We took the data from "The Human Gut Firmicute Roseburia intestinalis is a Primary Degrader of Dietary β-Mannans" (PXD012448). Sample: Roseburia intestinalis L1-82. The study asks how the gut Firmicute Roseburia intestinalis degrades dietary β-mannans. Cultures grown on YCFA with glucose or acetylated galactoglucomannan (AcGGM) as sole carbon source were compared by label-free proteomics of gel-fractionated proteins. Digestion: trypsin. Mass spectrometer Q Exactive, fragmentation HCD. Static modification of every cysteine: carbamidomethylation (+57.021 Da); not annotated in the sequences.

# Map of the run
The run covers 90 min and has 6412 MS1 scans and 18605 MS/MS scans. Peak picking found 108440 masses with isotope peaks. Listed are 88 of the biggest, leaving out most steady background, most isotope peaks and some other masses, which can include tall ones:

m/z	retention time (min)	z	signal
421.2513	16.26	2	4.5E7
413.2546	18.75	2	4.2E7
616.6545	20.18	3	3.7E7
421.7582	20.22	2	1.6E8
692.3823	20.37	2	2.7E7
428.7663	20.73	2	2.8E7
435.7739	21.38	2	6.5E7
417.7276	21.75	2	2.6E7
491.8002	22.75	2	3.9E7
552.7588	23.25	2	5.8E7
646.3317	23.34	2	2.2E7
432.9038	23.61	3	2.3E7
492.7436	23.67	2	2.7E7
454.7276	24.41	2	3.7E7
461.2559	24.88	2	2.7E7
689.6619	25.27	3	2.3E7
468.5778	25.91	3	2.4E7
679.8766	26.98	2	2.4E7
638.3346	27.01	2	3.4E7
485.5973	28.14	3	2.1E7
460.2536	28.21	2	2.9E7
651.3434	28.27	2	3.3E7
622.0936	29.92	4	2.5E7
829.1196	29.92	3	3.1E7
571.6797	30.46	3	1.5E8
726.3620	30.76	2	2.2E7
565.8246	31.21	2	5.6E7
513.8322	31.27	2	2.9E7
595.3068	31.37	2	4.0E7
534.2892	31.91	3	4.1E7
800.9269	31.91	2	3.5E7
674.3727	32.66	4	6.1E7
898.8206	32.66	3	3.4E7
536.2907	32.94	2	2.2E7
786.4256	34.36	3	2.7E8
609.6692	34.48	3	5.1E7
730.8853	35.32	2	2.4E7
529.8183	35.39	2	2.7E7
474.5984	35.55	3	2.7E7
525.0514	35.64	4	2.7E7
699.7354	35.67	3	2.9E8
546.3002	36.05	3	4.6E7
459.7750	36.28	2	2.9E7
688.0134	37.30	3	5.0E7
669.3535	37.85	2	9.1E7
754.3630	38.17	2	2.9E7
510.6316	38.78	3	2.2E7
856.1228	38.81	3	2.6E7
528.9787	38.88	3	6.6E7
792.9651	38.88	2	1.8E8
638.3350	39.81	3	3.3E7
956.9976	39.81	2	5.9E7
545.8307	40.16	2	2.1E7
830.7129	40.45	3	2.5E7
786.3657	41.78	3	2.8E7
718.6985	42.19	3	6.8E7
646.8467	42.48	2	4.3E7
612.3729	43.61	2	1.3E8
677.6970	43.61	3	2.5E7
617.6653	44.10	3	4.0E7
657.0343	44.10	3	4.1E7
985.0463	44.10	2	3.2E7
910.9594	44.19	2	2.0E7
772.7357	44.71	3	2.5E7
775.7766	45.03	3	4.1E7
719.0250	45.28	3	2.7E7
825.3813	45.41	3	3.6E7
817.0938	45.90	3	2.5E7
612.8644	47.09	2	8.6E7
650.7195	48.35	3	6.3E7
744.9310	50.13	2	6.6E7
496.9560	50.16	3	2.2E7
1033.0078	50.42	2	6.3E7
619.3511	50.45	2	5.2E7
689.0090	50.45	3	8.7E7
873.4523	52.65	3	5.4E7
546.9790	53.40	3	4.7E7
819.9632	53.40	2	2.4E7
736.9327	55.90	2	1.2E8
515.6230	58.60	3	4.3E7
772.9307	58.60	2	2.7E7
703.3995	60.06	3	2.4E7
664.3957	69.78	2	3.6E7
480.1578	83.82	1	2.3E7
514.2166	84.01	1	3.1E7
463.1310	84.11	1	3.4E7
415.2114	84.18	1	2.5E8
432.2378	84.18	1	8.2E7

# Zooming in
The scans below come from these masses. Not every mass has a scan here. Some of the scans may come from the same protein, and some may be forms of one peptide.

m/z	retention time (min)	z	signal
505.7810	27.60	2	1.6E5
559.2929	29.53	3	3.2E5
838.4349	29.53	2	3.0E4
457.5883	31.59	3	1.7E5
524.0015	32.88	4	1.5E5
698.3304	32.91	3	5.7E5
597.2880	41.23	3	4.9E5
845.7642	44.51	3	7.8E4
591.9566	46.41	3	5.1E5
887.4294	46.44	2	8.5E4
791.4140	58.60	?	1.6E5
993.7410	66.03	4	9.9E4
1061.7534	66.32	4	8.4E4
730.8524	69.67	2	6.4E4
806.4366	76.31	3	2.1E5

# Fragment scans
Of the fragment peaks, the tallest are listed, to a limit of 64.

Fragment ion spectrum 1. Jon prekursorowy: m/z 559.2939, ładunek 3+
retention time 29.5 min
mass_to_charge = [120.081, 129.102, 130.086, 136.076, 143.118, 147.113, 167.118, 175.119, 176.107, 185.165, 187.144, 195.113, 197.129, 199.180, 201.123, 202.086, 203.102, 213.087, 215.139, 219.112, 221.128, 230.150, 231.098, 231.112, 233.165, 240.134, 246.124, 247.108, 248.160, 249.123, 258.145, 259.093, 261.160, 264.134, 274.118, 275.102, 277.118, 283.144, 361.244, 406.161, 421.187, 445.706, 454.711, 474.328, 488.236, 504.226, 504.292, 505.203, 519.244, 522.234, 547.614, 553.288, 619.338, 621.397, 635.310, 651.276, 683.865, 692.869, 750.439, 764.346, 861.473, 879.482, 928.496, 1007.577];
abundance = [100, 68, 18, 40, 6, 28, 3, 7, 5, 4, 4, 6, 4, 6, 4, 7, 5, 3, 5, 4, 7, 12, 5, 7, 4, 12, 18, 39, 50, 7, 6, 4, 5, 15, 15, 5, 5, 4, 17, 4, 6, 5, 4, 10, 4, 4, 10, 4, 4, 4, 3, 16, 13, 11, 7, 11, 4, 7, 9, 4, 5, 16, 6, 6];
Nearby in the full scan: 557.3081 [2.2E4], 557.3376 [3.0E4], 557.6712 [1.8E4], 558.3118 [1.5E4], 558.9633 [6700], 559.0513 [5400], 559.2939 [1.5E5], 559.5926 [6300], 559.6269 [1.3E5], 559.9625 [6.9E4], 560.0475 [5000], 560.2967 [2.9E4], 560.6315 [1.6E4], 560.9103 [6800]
Peptide call: QYFTEKEEFLITK, very high, 99%
Source protein: Radical SAM-linked protein (RIL182_01898, C7G7S6)
Peak labels: 147.113 y1; 248.160 y2; 361.244 y3; 474.328 y4; 621.397 y5; 750.439 y6; 879.482 y7; 1007.577 y8; 504.292 y8 2+; 619.338 y10 2+; 692.869 y11 2+; 129.102 y1-H2O; 130.086 y1-NH3; 230.150 y2-H2O; 861.473 y7-H2O; 683.865 y11-H2O 2+; 274.118 b2-H2O; 275.102 b2-NH3; 421.187 b3-H2O; 522.234 b4-H2O; 651.276 b5-H2O; 454.711 b7-H2O 2+; 264.134 a2; 553.288 p-H2O 3+; 187.144 int(IT-CO); 197.129 int(IT-H2O); 203.102 int(TE-CO); 213.087 int(TE-H2O); 215.139 int(IT); 221.128 int(FT-CO); 231.098 int(TE); 231.112 int(FT-H2O); 233.165 int(FL-CO); 240.134 int(EK-H2O); 249.123 int(FT); 258.145 int(EK); 259.093 int(EE); 261.160 int(FL); 277.118 int(EF); 406.161 int(EEF); 488.236 int(TEKE); 519.244 int(EEFL); 120.081 immonium F; 136.076 immonium Y

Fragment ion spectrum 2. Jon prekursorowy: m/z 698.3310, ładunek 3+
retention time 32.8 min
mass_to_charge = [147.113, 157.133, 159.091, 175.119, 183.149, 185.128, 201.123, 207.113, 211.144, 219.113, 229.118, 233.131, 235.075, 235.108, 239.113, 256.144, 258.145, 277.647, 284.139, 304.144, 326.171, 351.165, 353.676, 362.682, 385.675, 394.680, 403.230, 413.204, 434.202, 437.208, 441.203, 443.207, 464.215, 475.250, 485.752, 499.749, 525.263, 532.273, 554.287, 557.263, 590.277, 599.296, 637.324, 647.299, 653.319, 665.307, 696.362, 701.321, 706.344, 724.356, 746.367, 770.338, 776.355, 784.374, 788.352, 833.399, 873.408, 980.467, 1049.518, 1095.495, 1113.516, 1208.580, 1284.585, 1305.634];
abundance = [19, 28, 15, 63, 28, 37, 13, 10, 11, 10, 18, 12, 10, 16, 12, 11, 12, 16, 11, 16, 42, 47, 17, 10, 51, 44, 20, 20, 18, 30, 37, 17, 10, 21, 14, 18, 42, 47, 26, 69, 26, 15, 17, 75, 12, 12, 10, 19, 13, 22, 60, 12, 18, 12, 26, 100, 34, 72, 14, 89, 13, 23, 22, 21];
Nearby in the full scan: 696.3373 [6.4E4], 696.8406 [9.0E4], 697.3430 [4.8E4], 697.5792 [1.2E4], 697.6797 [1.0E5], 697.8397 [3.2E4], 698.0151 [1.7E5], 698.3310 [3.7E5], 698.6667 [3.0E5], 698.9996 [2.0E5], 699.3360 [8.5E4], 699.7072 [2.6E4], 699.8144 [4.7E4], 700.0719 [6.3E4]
Peptide call: M[Oxidation]RHLM[Oxidation]SPLDFSVDELDR, very high, 99%
Source protein: Aspartate carbamoyltransferase (pyrB, A0AAQ2UB41)
Peak labels: 175.119 y1; 403.230 y3; 532.273 y4; 647.299 y5; 746.367 y6; 833.399 y7; 980.467 y8; 1095.495 y9; 1208.580 y10; 1305.634 y11; 653.319 y11 2+; 304.144 b2; 441.203 b3; 554.287 b4; 277.647 b4 2+; 701.321 b5; 351.165 b5 2+; 788.352 b6; 394.680 b6 2+; 443.207 b7 2+; 499.749 b8 2+; 1113.516 b9; 557.263 b9 2+; 637.324 b5-CH4SO; 724.356 b6-CH4SO; 770.338 b6-H2O; 385.675 b6-H2O 2+; 434.202 b7-H2O 2+; 1049.518 b9-CH4SO; 665.307 b11-H2O 2+; 413.204 a3; 183.149 int(PL-CO); 201.123 int(LD-CO); 207.113 int(FS-CO); 211.144 int(PL); 229.118 int(LD); 235.075 int(M[Oxidation]S); 235.108 int(FS); 326.171 int(PLD)

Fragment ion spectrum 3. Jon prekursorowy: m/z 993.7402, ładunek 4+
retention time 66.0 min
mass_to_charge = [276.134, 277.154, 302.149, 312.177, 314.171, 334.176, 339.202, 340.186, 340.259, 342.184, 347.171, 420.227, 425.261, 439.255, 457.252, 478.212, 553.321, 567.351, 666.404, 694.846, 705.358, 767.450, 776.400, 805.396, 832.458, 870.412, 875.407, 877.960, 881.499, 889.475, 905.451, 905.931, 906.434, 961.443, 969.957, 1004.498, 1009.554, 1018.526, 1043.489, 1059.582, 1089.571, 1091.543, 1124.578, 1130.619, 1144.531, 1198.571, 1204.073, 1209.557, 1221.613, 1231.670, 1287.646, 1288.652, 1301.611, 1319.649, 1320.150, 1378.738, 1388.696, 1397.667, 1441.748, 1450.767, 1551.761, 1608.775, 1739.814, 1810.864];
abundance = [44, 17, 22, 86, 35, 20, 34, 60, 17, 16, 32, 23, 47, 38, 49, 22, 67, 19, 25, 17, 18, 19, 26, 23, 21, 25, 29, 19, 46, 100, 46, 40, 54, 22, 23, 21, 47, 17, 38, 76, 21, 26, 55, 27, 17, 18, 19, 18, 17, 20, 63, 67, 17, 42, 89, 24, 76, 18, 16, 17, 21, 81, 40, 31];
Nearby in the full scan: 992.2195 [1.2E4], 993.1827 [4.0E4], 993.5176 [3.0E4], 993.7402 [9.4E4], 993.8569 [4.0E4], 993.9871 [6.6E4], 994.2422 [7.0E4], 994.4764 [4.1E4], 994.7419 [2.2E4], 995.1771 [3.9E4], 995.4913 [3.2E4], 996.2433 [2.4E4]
Peptide call: VSTGSTDNLKPELVLEAMFQAMGYTYDQNTIQIHR isolated at M+1, very high, 99%
Source protein: Radical SAM-linked protein (RIL182_01898, C7G7S6)
Peak labels: 312.177 y2; 425.261 y3; 553.321 y4; 666.404 y5; 767.450 y6; 881.499 y7; 1009.554 y8; 1124.578 y9; 1287.646 y10; 1388.696 y11; 694.846 y11 2+; 1551.761 y12; 1608.775 y13; 1739.814 y14; 870.412 y14 2+; 1810.864 y15; 905.931 y15 2+; 969.957 y16 2+; 1043.489 y17 2+; 1144.531 y19 2+; 875.407 b9; 1441.748 b14; 877.960 b17 2+; 961.443 y16-NH3 2+; 276.134 int(FQ); 314.171 int(LEA); 340.186 int(PEL); 347.171 int(FQA); 439.255 int(PELV); 478.212 int(AMFQ); 906.434 y15 2+ 13C; 1288.652 y10 13C

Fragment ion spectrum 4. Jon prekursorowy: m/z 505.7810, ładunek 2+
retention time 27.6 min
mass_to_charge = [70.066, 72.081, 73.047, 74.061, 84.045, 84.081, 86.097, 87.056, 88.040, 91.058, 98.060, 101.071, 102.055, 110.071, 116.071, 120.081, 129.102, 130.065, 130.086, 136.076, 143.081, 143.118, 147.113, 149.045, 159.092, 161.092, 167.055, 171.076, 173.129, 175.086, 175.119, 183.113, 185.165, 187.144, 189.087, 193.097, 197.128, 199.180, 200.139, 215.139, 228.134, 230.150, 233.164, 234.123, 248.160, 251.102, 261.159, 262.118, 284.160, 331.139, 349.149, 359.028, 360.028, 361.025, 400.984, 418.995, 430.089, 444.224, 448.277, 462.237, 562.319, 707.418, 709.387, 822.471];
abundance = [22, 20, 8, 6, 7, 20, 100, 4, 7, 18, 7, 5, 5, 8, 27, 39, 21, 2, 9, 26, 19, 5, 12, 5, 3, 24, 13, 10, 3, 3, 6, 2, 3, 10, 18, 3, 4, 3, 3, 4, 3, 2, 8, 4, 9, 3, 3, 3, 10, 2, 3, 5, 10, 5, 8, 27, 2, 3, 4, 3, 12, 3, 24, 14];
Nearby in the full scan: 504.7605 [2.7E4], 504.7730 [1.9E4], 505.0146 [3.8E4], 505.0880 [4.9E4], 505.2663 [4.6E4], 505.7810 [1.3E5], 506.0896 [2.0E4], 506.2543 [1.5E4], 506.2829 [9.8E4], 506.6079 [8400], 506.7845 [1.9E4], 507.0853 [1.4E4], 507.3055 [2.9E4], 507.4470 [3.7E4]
Peptide call: STLFNSLTK, very high, 99%
Source protein: Ribosome-binding ATPase YchF (ychF, C7GF84)
Peak labels: 147.113 y1; 248.160 y2; 448.277 y4; 562.319 y5; 709.387 y6; 822.471 y7; 189.087 b2; 129.102 y1-H2O; 130.086 y1-NH3; 230.150 y2-H2O; 171.076 b2-H2O; 284.160 b3-H2O; 161.092 a2; 187.144 int(TL-CO); 197.128 int(TL-H2O); 215.139 int(TL); 233.164 int(LF-CO); 234.123 int(FN-CO); 261.159 int(LF); 262.118 int(FN); 331.139 int(FNS-H2O); 349.149 int(FNS); 462.237 int(LFNS); 74.061 immonium T; 84.081 immonium K-NH3; 86.097 immonium L/I; 87.056 immonium N; 120.081 immonium F

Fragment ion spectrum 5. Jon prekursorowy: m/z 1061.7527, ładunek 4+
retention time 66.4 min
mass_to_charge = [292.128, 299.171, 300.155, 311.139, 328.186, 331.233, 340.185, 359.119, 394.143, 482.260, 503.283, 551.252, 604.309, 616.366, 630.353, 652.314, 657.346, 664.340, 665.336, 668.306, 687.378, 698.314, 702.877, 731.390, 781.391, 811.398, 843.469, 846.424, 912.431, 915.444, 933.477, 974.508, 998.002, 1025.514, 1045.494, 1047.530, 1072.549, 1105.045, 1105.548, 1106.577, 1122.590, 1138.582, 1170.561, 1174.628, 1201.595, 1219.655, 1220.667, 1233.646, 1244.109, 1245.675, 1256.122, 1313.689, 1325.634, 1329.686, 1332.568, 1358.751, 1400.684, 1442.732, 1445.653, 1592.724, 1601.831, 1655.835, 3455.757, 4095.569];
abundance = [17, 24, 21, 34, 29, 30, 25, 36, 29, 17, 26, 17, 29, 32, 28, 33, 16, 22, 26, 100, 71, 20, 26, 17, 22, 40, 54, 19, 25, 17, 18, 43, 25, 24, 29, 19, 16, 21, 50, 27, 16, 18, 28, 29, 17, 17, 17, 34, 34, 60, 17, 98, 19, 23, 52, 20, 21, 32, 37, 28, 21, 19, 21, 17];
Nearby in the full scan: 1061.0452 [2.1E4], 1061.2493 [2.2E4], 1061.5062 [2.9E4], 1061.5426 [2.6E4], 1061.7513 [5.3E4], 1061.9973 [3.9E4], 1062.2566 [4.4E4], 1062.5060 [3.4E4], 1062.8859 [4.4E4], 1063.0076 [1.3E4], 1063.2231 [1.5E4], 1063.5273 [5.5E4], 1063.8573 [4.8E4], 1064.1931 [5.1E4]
Peptide call: unknown
Several fragments fit a peptide of similar m/z: KDYQYLYADGDLFYFMDVETYDQIALSKDDIGDALK, charge 4, m/z 1061.25; its peaks: 331.233 y3; 503.283 y5; 616.366 y6; 698.314 b5; 731.390 y7; 811.398 b6; 846.424 y8; 1045.494 b8; 1174.628 y11; 1245.675 y12; 1332.568 b11; 1358.751 y13; 1445.653 b12; 1592.724 b13; 1601.831 y15

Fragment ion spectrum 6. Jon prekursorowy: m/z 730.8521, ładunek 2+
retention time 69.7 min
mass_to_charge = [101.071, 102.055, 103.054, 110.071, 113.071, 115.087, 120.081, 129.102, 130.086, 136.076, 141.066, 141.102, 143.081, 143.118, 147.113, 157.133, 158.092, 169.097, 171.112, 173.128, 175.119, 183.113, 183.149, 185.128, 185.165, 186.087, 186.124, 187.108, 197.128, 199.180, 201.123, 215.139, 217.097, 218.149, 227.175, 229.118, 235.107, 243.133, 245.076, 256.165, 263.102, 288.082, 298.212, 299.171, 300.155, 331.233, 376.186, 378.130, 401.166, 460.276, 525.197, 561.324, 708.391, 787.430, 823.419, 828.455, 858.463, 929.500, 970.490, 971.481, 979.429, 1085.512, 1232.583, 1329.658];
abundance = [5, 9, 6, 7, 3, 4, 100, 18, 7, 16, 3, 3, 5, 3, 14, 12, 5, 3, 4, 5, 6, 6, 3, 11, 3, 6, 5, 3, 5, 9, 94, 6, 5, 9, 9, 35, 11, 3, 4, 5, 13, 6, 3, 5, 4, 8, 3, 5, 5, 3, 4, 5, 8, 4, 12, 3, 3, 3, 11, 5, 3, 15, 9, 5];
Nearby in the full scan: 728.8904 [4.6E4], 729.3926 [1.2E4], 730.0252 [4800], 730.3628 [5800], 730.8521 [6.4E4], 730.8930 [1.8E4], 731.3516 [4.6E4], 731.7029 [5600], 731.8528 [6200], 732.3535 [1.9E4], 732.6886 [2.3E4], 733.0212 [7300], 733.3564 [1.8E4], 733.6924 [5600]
Peptide call: DLFDFDFTELAK, very high, 99%
Source protein: Uncharacterized protein (ROSINTL182_08845, C7GFY8)
Peak labels: 147.113 y1; 218.149 y2; 331.233 y3; 460.276 y4; 561.324 y5; 708.391 y6; 823.419 y7; 970.490 y8; 1085.512 y9; 1232.583 y10; 229.118 b2; 376.186 b3; 129.102 y1-H2O; 130.086 y1-NH3; 201.123 a2; 157.133 int(LA-CO); 185.128 int(LA); 215.139 int(EL-CO); 235.107 int(FD-CO); 243.133 int(EL); 263.102 int(FD); 378.130 int(DFD); 525.197 int(FDFD); 102.055 immonium E; 120.081 immonium F

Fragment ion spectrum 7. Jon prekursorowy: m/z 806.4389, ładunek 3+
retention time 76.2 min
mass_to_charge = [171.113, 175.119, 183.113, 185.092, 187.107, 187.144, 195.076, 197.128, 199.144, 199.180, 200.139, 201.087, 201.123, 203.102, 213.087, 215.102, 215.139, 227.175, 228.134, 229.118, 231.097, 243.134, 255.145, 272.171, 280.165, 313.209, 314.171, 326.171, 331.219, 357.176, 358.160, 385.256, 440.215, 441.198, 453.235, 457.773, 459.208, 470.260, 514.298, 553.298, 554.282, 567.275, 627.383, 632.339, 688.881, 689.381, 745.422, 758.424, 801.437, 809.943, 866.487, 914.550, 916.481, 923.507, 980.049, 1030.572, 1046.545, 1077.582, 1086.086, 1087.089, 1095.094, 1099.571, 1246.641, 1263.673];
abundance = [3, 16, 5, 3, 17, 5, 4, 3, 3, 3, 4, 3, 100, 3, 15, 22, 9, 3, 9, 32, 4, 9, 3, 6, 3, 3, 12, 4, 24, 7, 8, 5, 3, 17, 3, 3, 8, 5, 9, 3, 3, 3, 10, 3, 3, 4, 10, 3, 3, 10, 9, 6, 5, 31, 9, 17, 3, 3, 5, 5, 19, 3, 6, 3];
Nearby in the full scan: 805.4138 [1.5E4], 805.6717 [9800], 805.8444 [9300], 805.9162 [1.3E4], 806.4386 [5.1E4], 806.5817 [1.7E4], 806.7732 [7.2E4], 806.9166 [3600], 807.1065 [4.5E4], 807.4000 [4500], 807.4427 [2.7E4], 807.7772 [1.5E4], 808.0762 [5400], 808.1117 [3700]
Peptide call: DIETINLELIFSDIEILDRR, very high, 99%
Source protein: Ribosome-binding ATPase YchF (ychF, C7GF84)
Peak labels: 175.119 y1; 331.219 y2; 280.165 y4 2+; 457.773 y7 2+; 1263.673 y10; 632.339 y10 2+; 688.881 y11 2+; 745.422 y12 2+; 809.943 y13 2+; 866.487 y14 2+; 923.507 y15 2+; 980.049 y16 2+; 1030.572 y17 2+; 1095.094 y18 2+; 229.118 b2; 358.160 b3; 459.208 b4; 313.209 y2-H2O; 1099.571 y9-NH3; 1246.641 y10-NH3; 801.437 y13-NH3 2+; 1086.086 y18-H2O 2+; 441.198 b4-H2O; 554.282 b5-H2O; 201.123 a2; 187.144 int(TI-CO); 197.128 int(TI-H2O); 199.180 int(LI-CO); 200.139 int(IN-CO); 203.102 int(ET-CO); 213.087 int(ET-H2O); 215.139 int(TI); 227.175 int(LI); 228.134 int(IN); 231.097 int(ET); 243.134 int(IE); 357.176 int(NLE); 470.260 int(INLE); 689.381 y11 2+ 13C

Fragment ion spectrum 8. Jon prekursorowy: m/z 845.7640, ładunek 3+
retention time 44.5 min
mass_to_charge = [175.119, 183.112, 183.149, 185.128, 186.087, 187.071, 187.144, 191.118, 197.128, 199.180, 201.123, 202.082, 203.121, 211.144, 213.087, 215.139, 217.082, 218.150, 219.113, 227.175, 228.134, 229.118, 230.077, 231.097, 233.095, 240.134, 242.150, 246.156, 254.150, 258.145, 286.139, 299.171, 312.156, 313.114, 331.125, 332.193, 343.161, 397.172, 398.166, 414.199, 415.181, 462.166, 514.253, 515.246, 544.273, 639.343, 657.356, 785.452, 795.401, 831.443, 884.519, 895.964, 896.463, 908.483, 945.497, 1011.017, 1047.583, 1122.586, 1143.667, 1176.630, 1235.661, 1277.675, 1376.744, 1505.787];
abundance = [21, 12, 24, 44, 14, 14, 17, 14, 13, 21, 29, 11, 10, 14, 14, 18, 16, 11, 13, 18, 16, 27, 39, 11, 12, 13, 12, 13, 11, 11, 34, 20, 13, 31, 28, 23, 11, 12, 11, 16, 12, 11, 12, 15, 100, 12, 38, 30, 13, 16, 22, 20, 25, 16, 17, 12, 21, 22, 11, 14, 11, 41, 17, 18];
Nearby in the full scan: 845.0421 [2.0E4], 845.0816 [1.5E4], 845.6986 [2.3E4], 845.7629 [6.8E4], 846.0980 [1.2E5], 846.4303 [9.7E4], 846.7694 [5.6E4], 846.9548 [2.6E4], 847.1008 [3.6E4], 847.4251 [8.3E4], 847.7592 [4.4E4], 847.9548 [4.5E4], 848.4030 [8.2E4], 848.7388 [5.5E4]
Peptide call: ALNDTMVEGVEVTEYVKLPDNAK, very high, 99%
Source protein: Radical SAM-linked protein (RIL182_01898, C7G7S6)
Peak labels: 218.150 y2; 332.193 y3; 544.273 y5; 657.356 y6; 785.452 y7; 884.519 y8; 1047.583 y9; 1176.630 y10; 1277.675 y11; 639.343 y11 2+; 1376.744 y12; 1505.787 y13; 831.443 y15 2+; 895.964 y16 2+; 945.497 y17 2+; 1011.017 y18 2+; 185.128 b2; 299.171 b3; 414.199 b4; 515.246 b5; 201.123 y2-NH3; 397.172 b4-NH3; 183.149 int(LP-CO); 186.087 int(NA); 187.071 int(EG); 202.082 int(ND-CO); 211.144 int(LP); 213.087 int(PD); 217.082 int(DT); 228.134 int(LN); 229.118 int(VE); 230.077 int(ND); 231.097 int(TE); 233.095 int(TM); 286.139 int(VEG); 313.114 int(NDT-H2O); 331.125 int(NDT); 343.161 int(LND); 398.166 int(PDNA); 415.181 int(EGVE); 462.166 int(NDTM); 896.463 y16 2+ 13C

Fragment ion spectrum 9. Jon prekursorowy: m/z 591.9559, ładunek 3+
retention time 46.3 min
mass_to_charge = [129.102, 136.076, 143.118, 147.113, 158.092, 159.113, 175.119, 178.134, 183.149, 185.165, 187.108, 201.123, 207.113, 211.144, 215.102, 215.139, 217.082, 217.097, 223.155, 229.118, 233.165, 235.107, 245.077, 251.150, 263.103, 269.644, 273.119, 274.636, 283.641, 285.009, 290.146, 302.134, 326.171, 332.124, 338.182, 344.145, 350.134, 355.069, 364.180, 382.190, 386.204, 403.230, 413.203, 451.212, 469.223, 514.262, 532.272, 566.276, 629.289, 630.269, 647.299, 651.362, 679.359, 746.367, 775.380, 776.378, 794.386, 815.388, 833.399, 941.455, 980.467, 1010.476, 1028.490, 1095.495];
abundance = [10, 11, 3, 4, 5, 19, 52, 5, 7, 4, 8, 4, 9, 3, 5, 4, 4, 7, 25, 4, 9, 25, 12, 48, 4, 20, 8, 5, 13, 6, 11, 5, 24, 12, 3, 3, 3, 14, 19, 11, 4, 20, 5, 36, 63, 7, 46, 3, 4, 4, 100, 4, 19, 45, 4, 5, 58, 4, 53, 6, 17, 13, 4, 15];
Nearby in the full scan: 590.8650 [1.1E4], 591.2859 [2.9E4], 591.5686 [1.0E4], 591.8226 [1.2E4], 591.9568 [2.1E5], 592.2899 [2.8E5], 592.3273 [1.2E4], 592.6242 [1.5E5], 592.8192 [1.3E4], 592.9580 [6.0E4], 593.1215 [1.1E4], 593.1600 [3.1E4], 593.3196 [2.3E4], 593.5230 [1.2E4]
Against scan 2, the neutral mass is about 319.13 Da lighter. Shared peaks include scan 2's y1, y3, y4, y5, y6, y7, y8 and y9. Moved by the same mass, divided by the ion's charge: scan 2's b5 to 382.190 (b3 here), b6 to 469.223 (b4 here), b7 2+ to 283.641 (b5 2+ here), b9 to 794.386 (b7 here).
Peptide call: HLMSPLDFSVDELDR, very high, 99%
Source protein: Aspartate carbamoyltransferase (pyrB, A0AAQ2UB41)
Peak labels: 175.119 y1; 290.146 y2; 403.230 y3; 532.272 y4; 647.299 y5; 746.367 y6; 833.399 y7; 980.467 y8; 1095.495 y9; 251.150 b2; 382.190 b3; 469.223 b4; 566.276 b5; 283.641 b5 2+; 679.359 b6; 794.386 b7; 941.455 b8; 1028.490 b9; 158.092 y1-NH3; 273.119 y2-NH3; 386.204 y3-NH3; 514.262 y4-H2O; 629.289 y5-H2O; 630.269 y5-NH3; 815.388 y7-H2O; 364.180 b3-H2O; 451.212 b4-H2O; 274.636 b5-H2O 2+; 776.378 b7-H2O; 1010.476 b9-H2O; 223.155 a2; 651.362 a6; 159.113 int(SV-CO); 183.149 int(PL-CO); 187.108 int(SV); 201.123 int(LD-CO); 207.113 int(FS-CO); 211.144 int(PL); 215.102 int(VD); 217.082 int(DE-CO); 217.097 int(FS-H2O); 229.118 int(LD); 235.107 int(FS); 245.077 int(DE); 263.103 int(DF); 302.134 int(SVD); 326.171 int(PLD); 332.124 int(DFS-H2O); 344.145 int(VDE); 350.134 int(DFS); 413.203 int(SPLD)

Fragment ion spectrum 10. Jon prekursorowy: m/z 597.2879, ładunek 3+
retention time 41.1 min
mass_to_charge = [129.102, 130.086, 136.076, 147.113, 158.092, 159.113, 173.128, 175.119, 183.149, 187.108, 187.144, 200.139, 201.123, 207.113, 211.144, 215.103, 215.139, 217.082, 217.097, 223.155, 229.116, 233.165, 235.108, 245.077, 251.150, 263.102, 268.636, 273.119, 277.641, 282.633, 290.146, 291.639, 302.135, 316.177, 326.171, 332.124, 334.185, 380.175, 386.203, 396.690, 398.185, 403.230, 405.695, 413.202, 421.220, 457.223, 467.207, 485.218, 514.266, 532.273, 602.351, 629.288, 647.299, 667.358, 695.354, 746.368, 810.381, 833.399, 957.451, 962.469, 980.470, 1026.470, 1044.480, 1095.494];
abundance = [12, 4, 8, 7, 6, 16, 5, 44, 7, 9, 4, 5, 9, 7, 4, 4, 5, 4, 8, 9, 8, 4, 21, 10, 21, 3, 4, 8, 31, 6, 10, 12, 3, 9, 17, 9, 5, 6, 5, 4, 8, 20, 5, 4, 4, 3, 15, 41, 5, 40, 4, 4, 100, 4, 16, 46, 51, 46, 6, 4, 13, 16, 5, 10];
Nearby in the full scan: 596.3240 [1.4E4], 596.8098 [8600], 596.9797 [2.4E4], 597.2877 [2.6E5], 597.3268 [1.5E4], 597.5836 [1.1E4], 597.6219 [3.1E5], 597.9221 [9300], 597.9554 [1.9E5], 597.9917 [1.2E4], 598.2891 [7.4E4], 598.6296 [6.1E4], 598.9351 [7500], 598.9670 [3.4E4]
Relative to scan 9, this peptide measures about 16.00 Da heavier. Recurring here: scan 9's y2, y3, y4, y5, y6, y7, y8 and y9. Moved by the same mass, divided by the ion's charge: that scan's b3 to 398.185, b4 to 485.218, b5 2+ to 291.639, b6 to 695.354, b7 to 810.381.
Peptide call: HLM[Oxidation]SPLDFSVDELDR, very high, 99%
Source protein: Aspartate carbamoyltransferase (pyrB, A0AAQ2UB41)
Peak labels: 175.119 y1; 290.146 y2; 403.230 y3; 532.273 y4; 647.299 y5; 746.368 y6; 833.399 y7; 980.470 y8; 1095.494 y9; 251.150 b2; 398.185 b3; 485.218 b4; 291.639 b5 2+; 695.354 b6; 810.381 b7; 405.695 b7 2+; 957.451 b8; 1044.480 b9; 158.092 y1-NH3; 273.119 y2-NH3; 386.203 y3-NH3; 514.266 y4-H2O; 629.288 y5-H2O; 334.185 b3-CH4SO; 380.175 b3-H2O; 421.220 b4-CH4SO; 467.207 b4-H2O; 282.633 b5-H2O 2+; 396.690 b7-H2O 2+; 1026.470 b9-H2O; 223.155 a2; 457.223 a4; 667.358 a6; 159.113 int(SV-CO); 183.149 int(PL-CO); 187.108 int(SV); 201.123 int(LD-CO); 207.113 int(FS-CO); 211.144 int(PL); 215.103 int(VD); 217.082 int(DE-CO); 217.097 int(FS-H2O); 229.116 int(LD); 235.108 int(FS); 245.077 int(DE); 263.102 int(DF); 302.135 int(SVD); 326.171 int(PLD); 413.202 int(SPLD)

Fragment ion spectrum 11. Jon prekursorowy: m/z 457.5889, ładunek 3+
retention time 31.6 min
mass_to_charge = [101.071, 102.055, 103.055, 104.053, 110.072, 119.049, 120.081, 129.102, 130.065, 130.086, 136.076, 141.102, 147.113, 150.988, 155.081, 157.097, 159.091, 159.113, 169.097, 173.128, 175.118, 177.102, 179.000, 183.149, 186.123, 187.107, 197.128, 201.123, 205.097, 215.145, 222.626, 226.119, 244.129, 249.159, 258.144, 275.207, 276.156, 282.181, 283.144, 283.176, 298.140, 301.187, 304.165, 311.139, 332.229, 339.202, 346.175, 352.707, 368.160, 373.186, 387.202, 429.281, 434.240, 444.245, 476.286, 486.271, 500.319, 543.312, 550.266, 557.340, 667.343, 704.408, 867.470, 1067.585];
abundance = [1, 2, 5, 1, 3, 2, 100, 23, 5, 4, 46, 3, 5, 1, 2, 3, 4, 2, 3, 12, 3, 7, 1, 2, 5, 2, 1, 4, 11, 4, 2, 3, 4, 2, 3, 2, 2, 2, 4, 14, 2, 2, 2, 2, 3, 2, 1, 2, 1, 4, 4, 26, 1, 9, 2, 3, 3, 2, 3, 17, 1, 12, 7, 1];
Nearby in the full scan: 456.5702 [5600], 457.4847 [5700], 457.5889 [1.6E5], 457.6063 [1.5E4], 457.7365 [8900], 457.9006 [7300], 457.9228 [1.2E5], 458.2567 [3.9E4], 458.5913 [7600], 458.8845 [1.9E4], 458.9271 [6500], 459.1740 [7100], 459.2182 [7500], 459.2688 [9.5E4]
Peptide call: FGVSIYFGAPGKK, very high, 99%
Source protein: Uncharacterized protein (ROSINTL182_08845, C7GFY8)
Peak labels: 147.113 y1; 275.207 y2; 332.229 y3; 429.281 y4; 215.145 y4 2+; 500.319 y5; 557.340 y6; 704.408 y7; 352.707 y7 2+; 867.470 y8; 434.240 y8 2+; 1067.585 y10; 205.097 b2; 304.165 b3; 667.343 b6; 129.102 y1-H2O; 130.086 y1-NH3; 373.186 b4-H2O; 486.271 b5-H2O; 177.102 a2; 141.102 int(AP-CO); 155.081 int(PG); 157.097 int(GV); 159.113 int(VS-CO); 169.097 int(AP); 173.128 int(SI-CO); 186.123 int(GK); 187.107 int(VS); 201.123 int(SI); 226.119 int(GAP); 244.129 int(GVS); 283.144 int(YF-CO); 283.176 int(PGK); 311.139 int(YF); 368.160 int(YFG); 120.081 immonium F; 136.076 immonium Y

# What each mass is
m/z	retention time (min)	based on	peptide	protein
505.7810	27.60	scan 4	STLFNSLTK	ychF
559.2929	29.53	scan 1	QYFTEKEEFLITK	Radical SAM-linked protein (C7G7S6)
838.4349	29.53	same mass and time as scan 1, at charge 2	QYFTEKEEFLITK	Radical SAM-linked protein (C7G7S6)
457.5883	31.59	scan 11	FGVSIYFGAPGKK	Uncharacterized protein (C7GFY8)
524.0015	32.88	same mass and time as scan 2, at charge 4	M[Oxidation]RHLM[Oxidation]SPLDFSVDELDR	pyrB
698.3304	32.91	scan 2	M[Oxidation]RHLM[Oxidation]SPLDFSVDELDR	pyrB
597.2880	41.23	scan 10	HLM[Oxidation]SPLDFSVDELDR	pyrB
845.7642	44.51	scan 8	ALNDTMVEGVEVTEYVKLPDNAK	Radical SAM-linked protein (C7G7S6)
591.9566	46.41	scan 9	HLMSPLDFSVDELDR	pyrB
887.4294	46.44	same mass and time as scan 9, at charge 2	HLMSPLDFSVDELDR	pyrB
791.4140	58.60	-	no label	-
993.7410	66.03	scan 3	VSTGSTDNLKPELVLEAMFQAMGYTYDQNTIQIHR isolated at M+1	Radical SAM-linked protein (C7G7S6)
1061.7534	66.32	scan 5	no label	-
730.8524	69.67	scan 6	DLFDFDFTELAK	Uncharacterized protein (C7GFY8)
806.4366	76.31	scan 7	DIETINLELIFSDIEILDRR	ychF

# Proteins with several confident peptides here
- Scans 1, 3 and 8: 3 peptides of Radical SAM-linked protein (RIL182_01898, C7G7S6). These scans cover residues 82-104, 138-150 and 183-217 of its 241 residues.
- Scans 2, 9 and 10: 2 peptides of Aspartate carbamoyltransferase (pyrB, A0AAQ2UB41). These scans cover residues 1-17 of its 306 residues.
- Scans 4 and 7: 2 peptides of Ribosome-binding ATPase YchF (ychF, C7GF84). These scans cover residues 14-22 and 122-141 of its 366 residues.
- Scans 6 and 11: 2 peptides of Uncharacterized protein (ROSINTL182_08845, C7GFY8). These scans cover residues 119-130 and 379-391 of its 444 residues.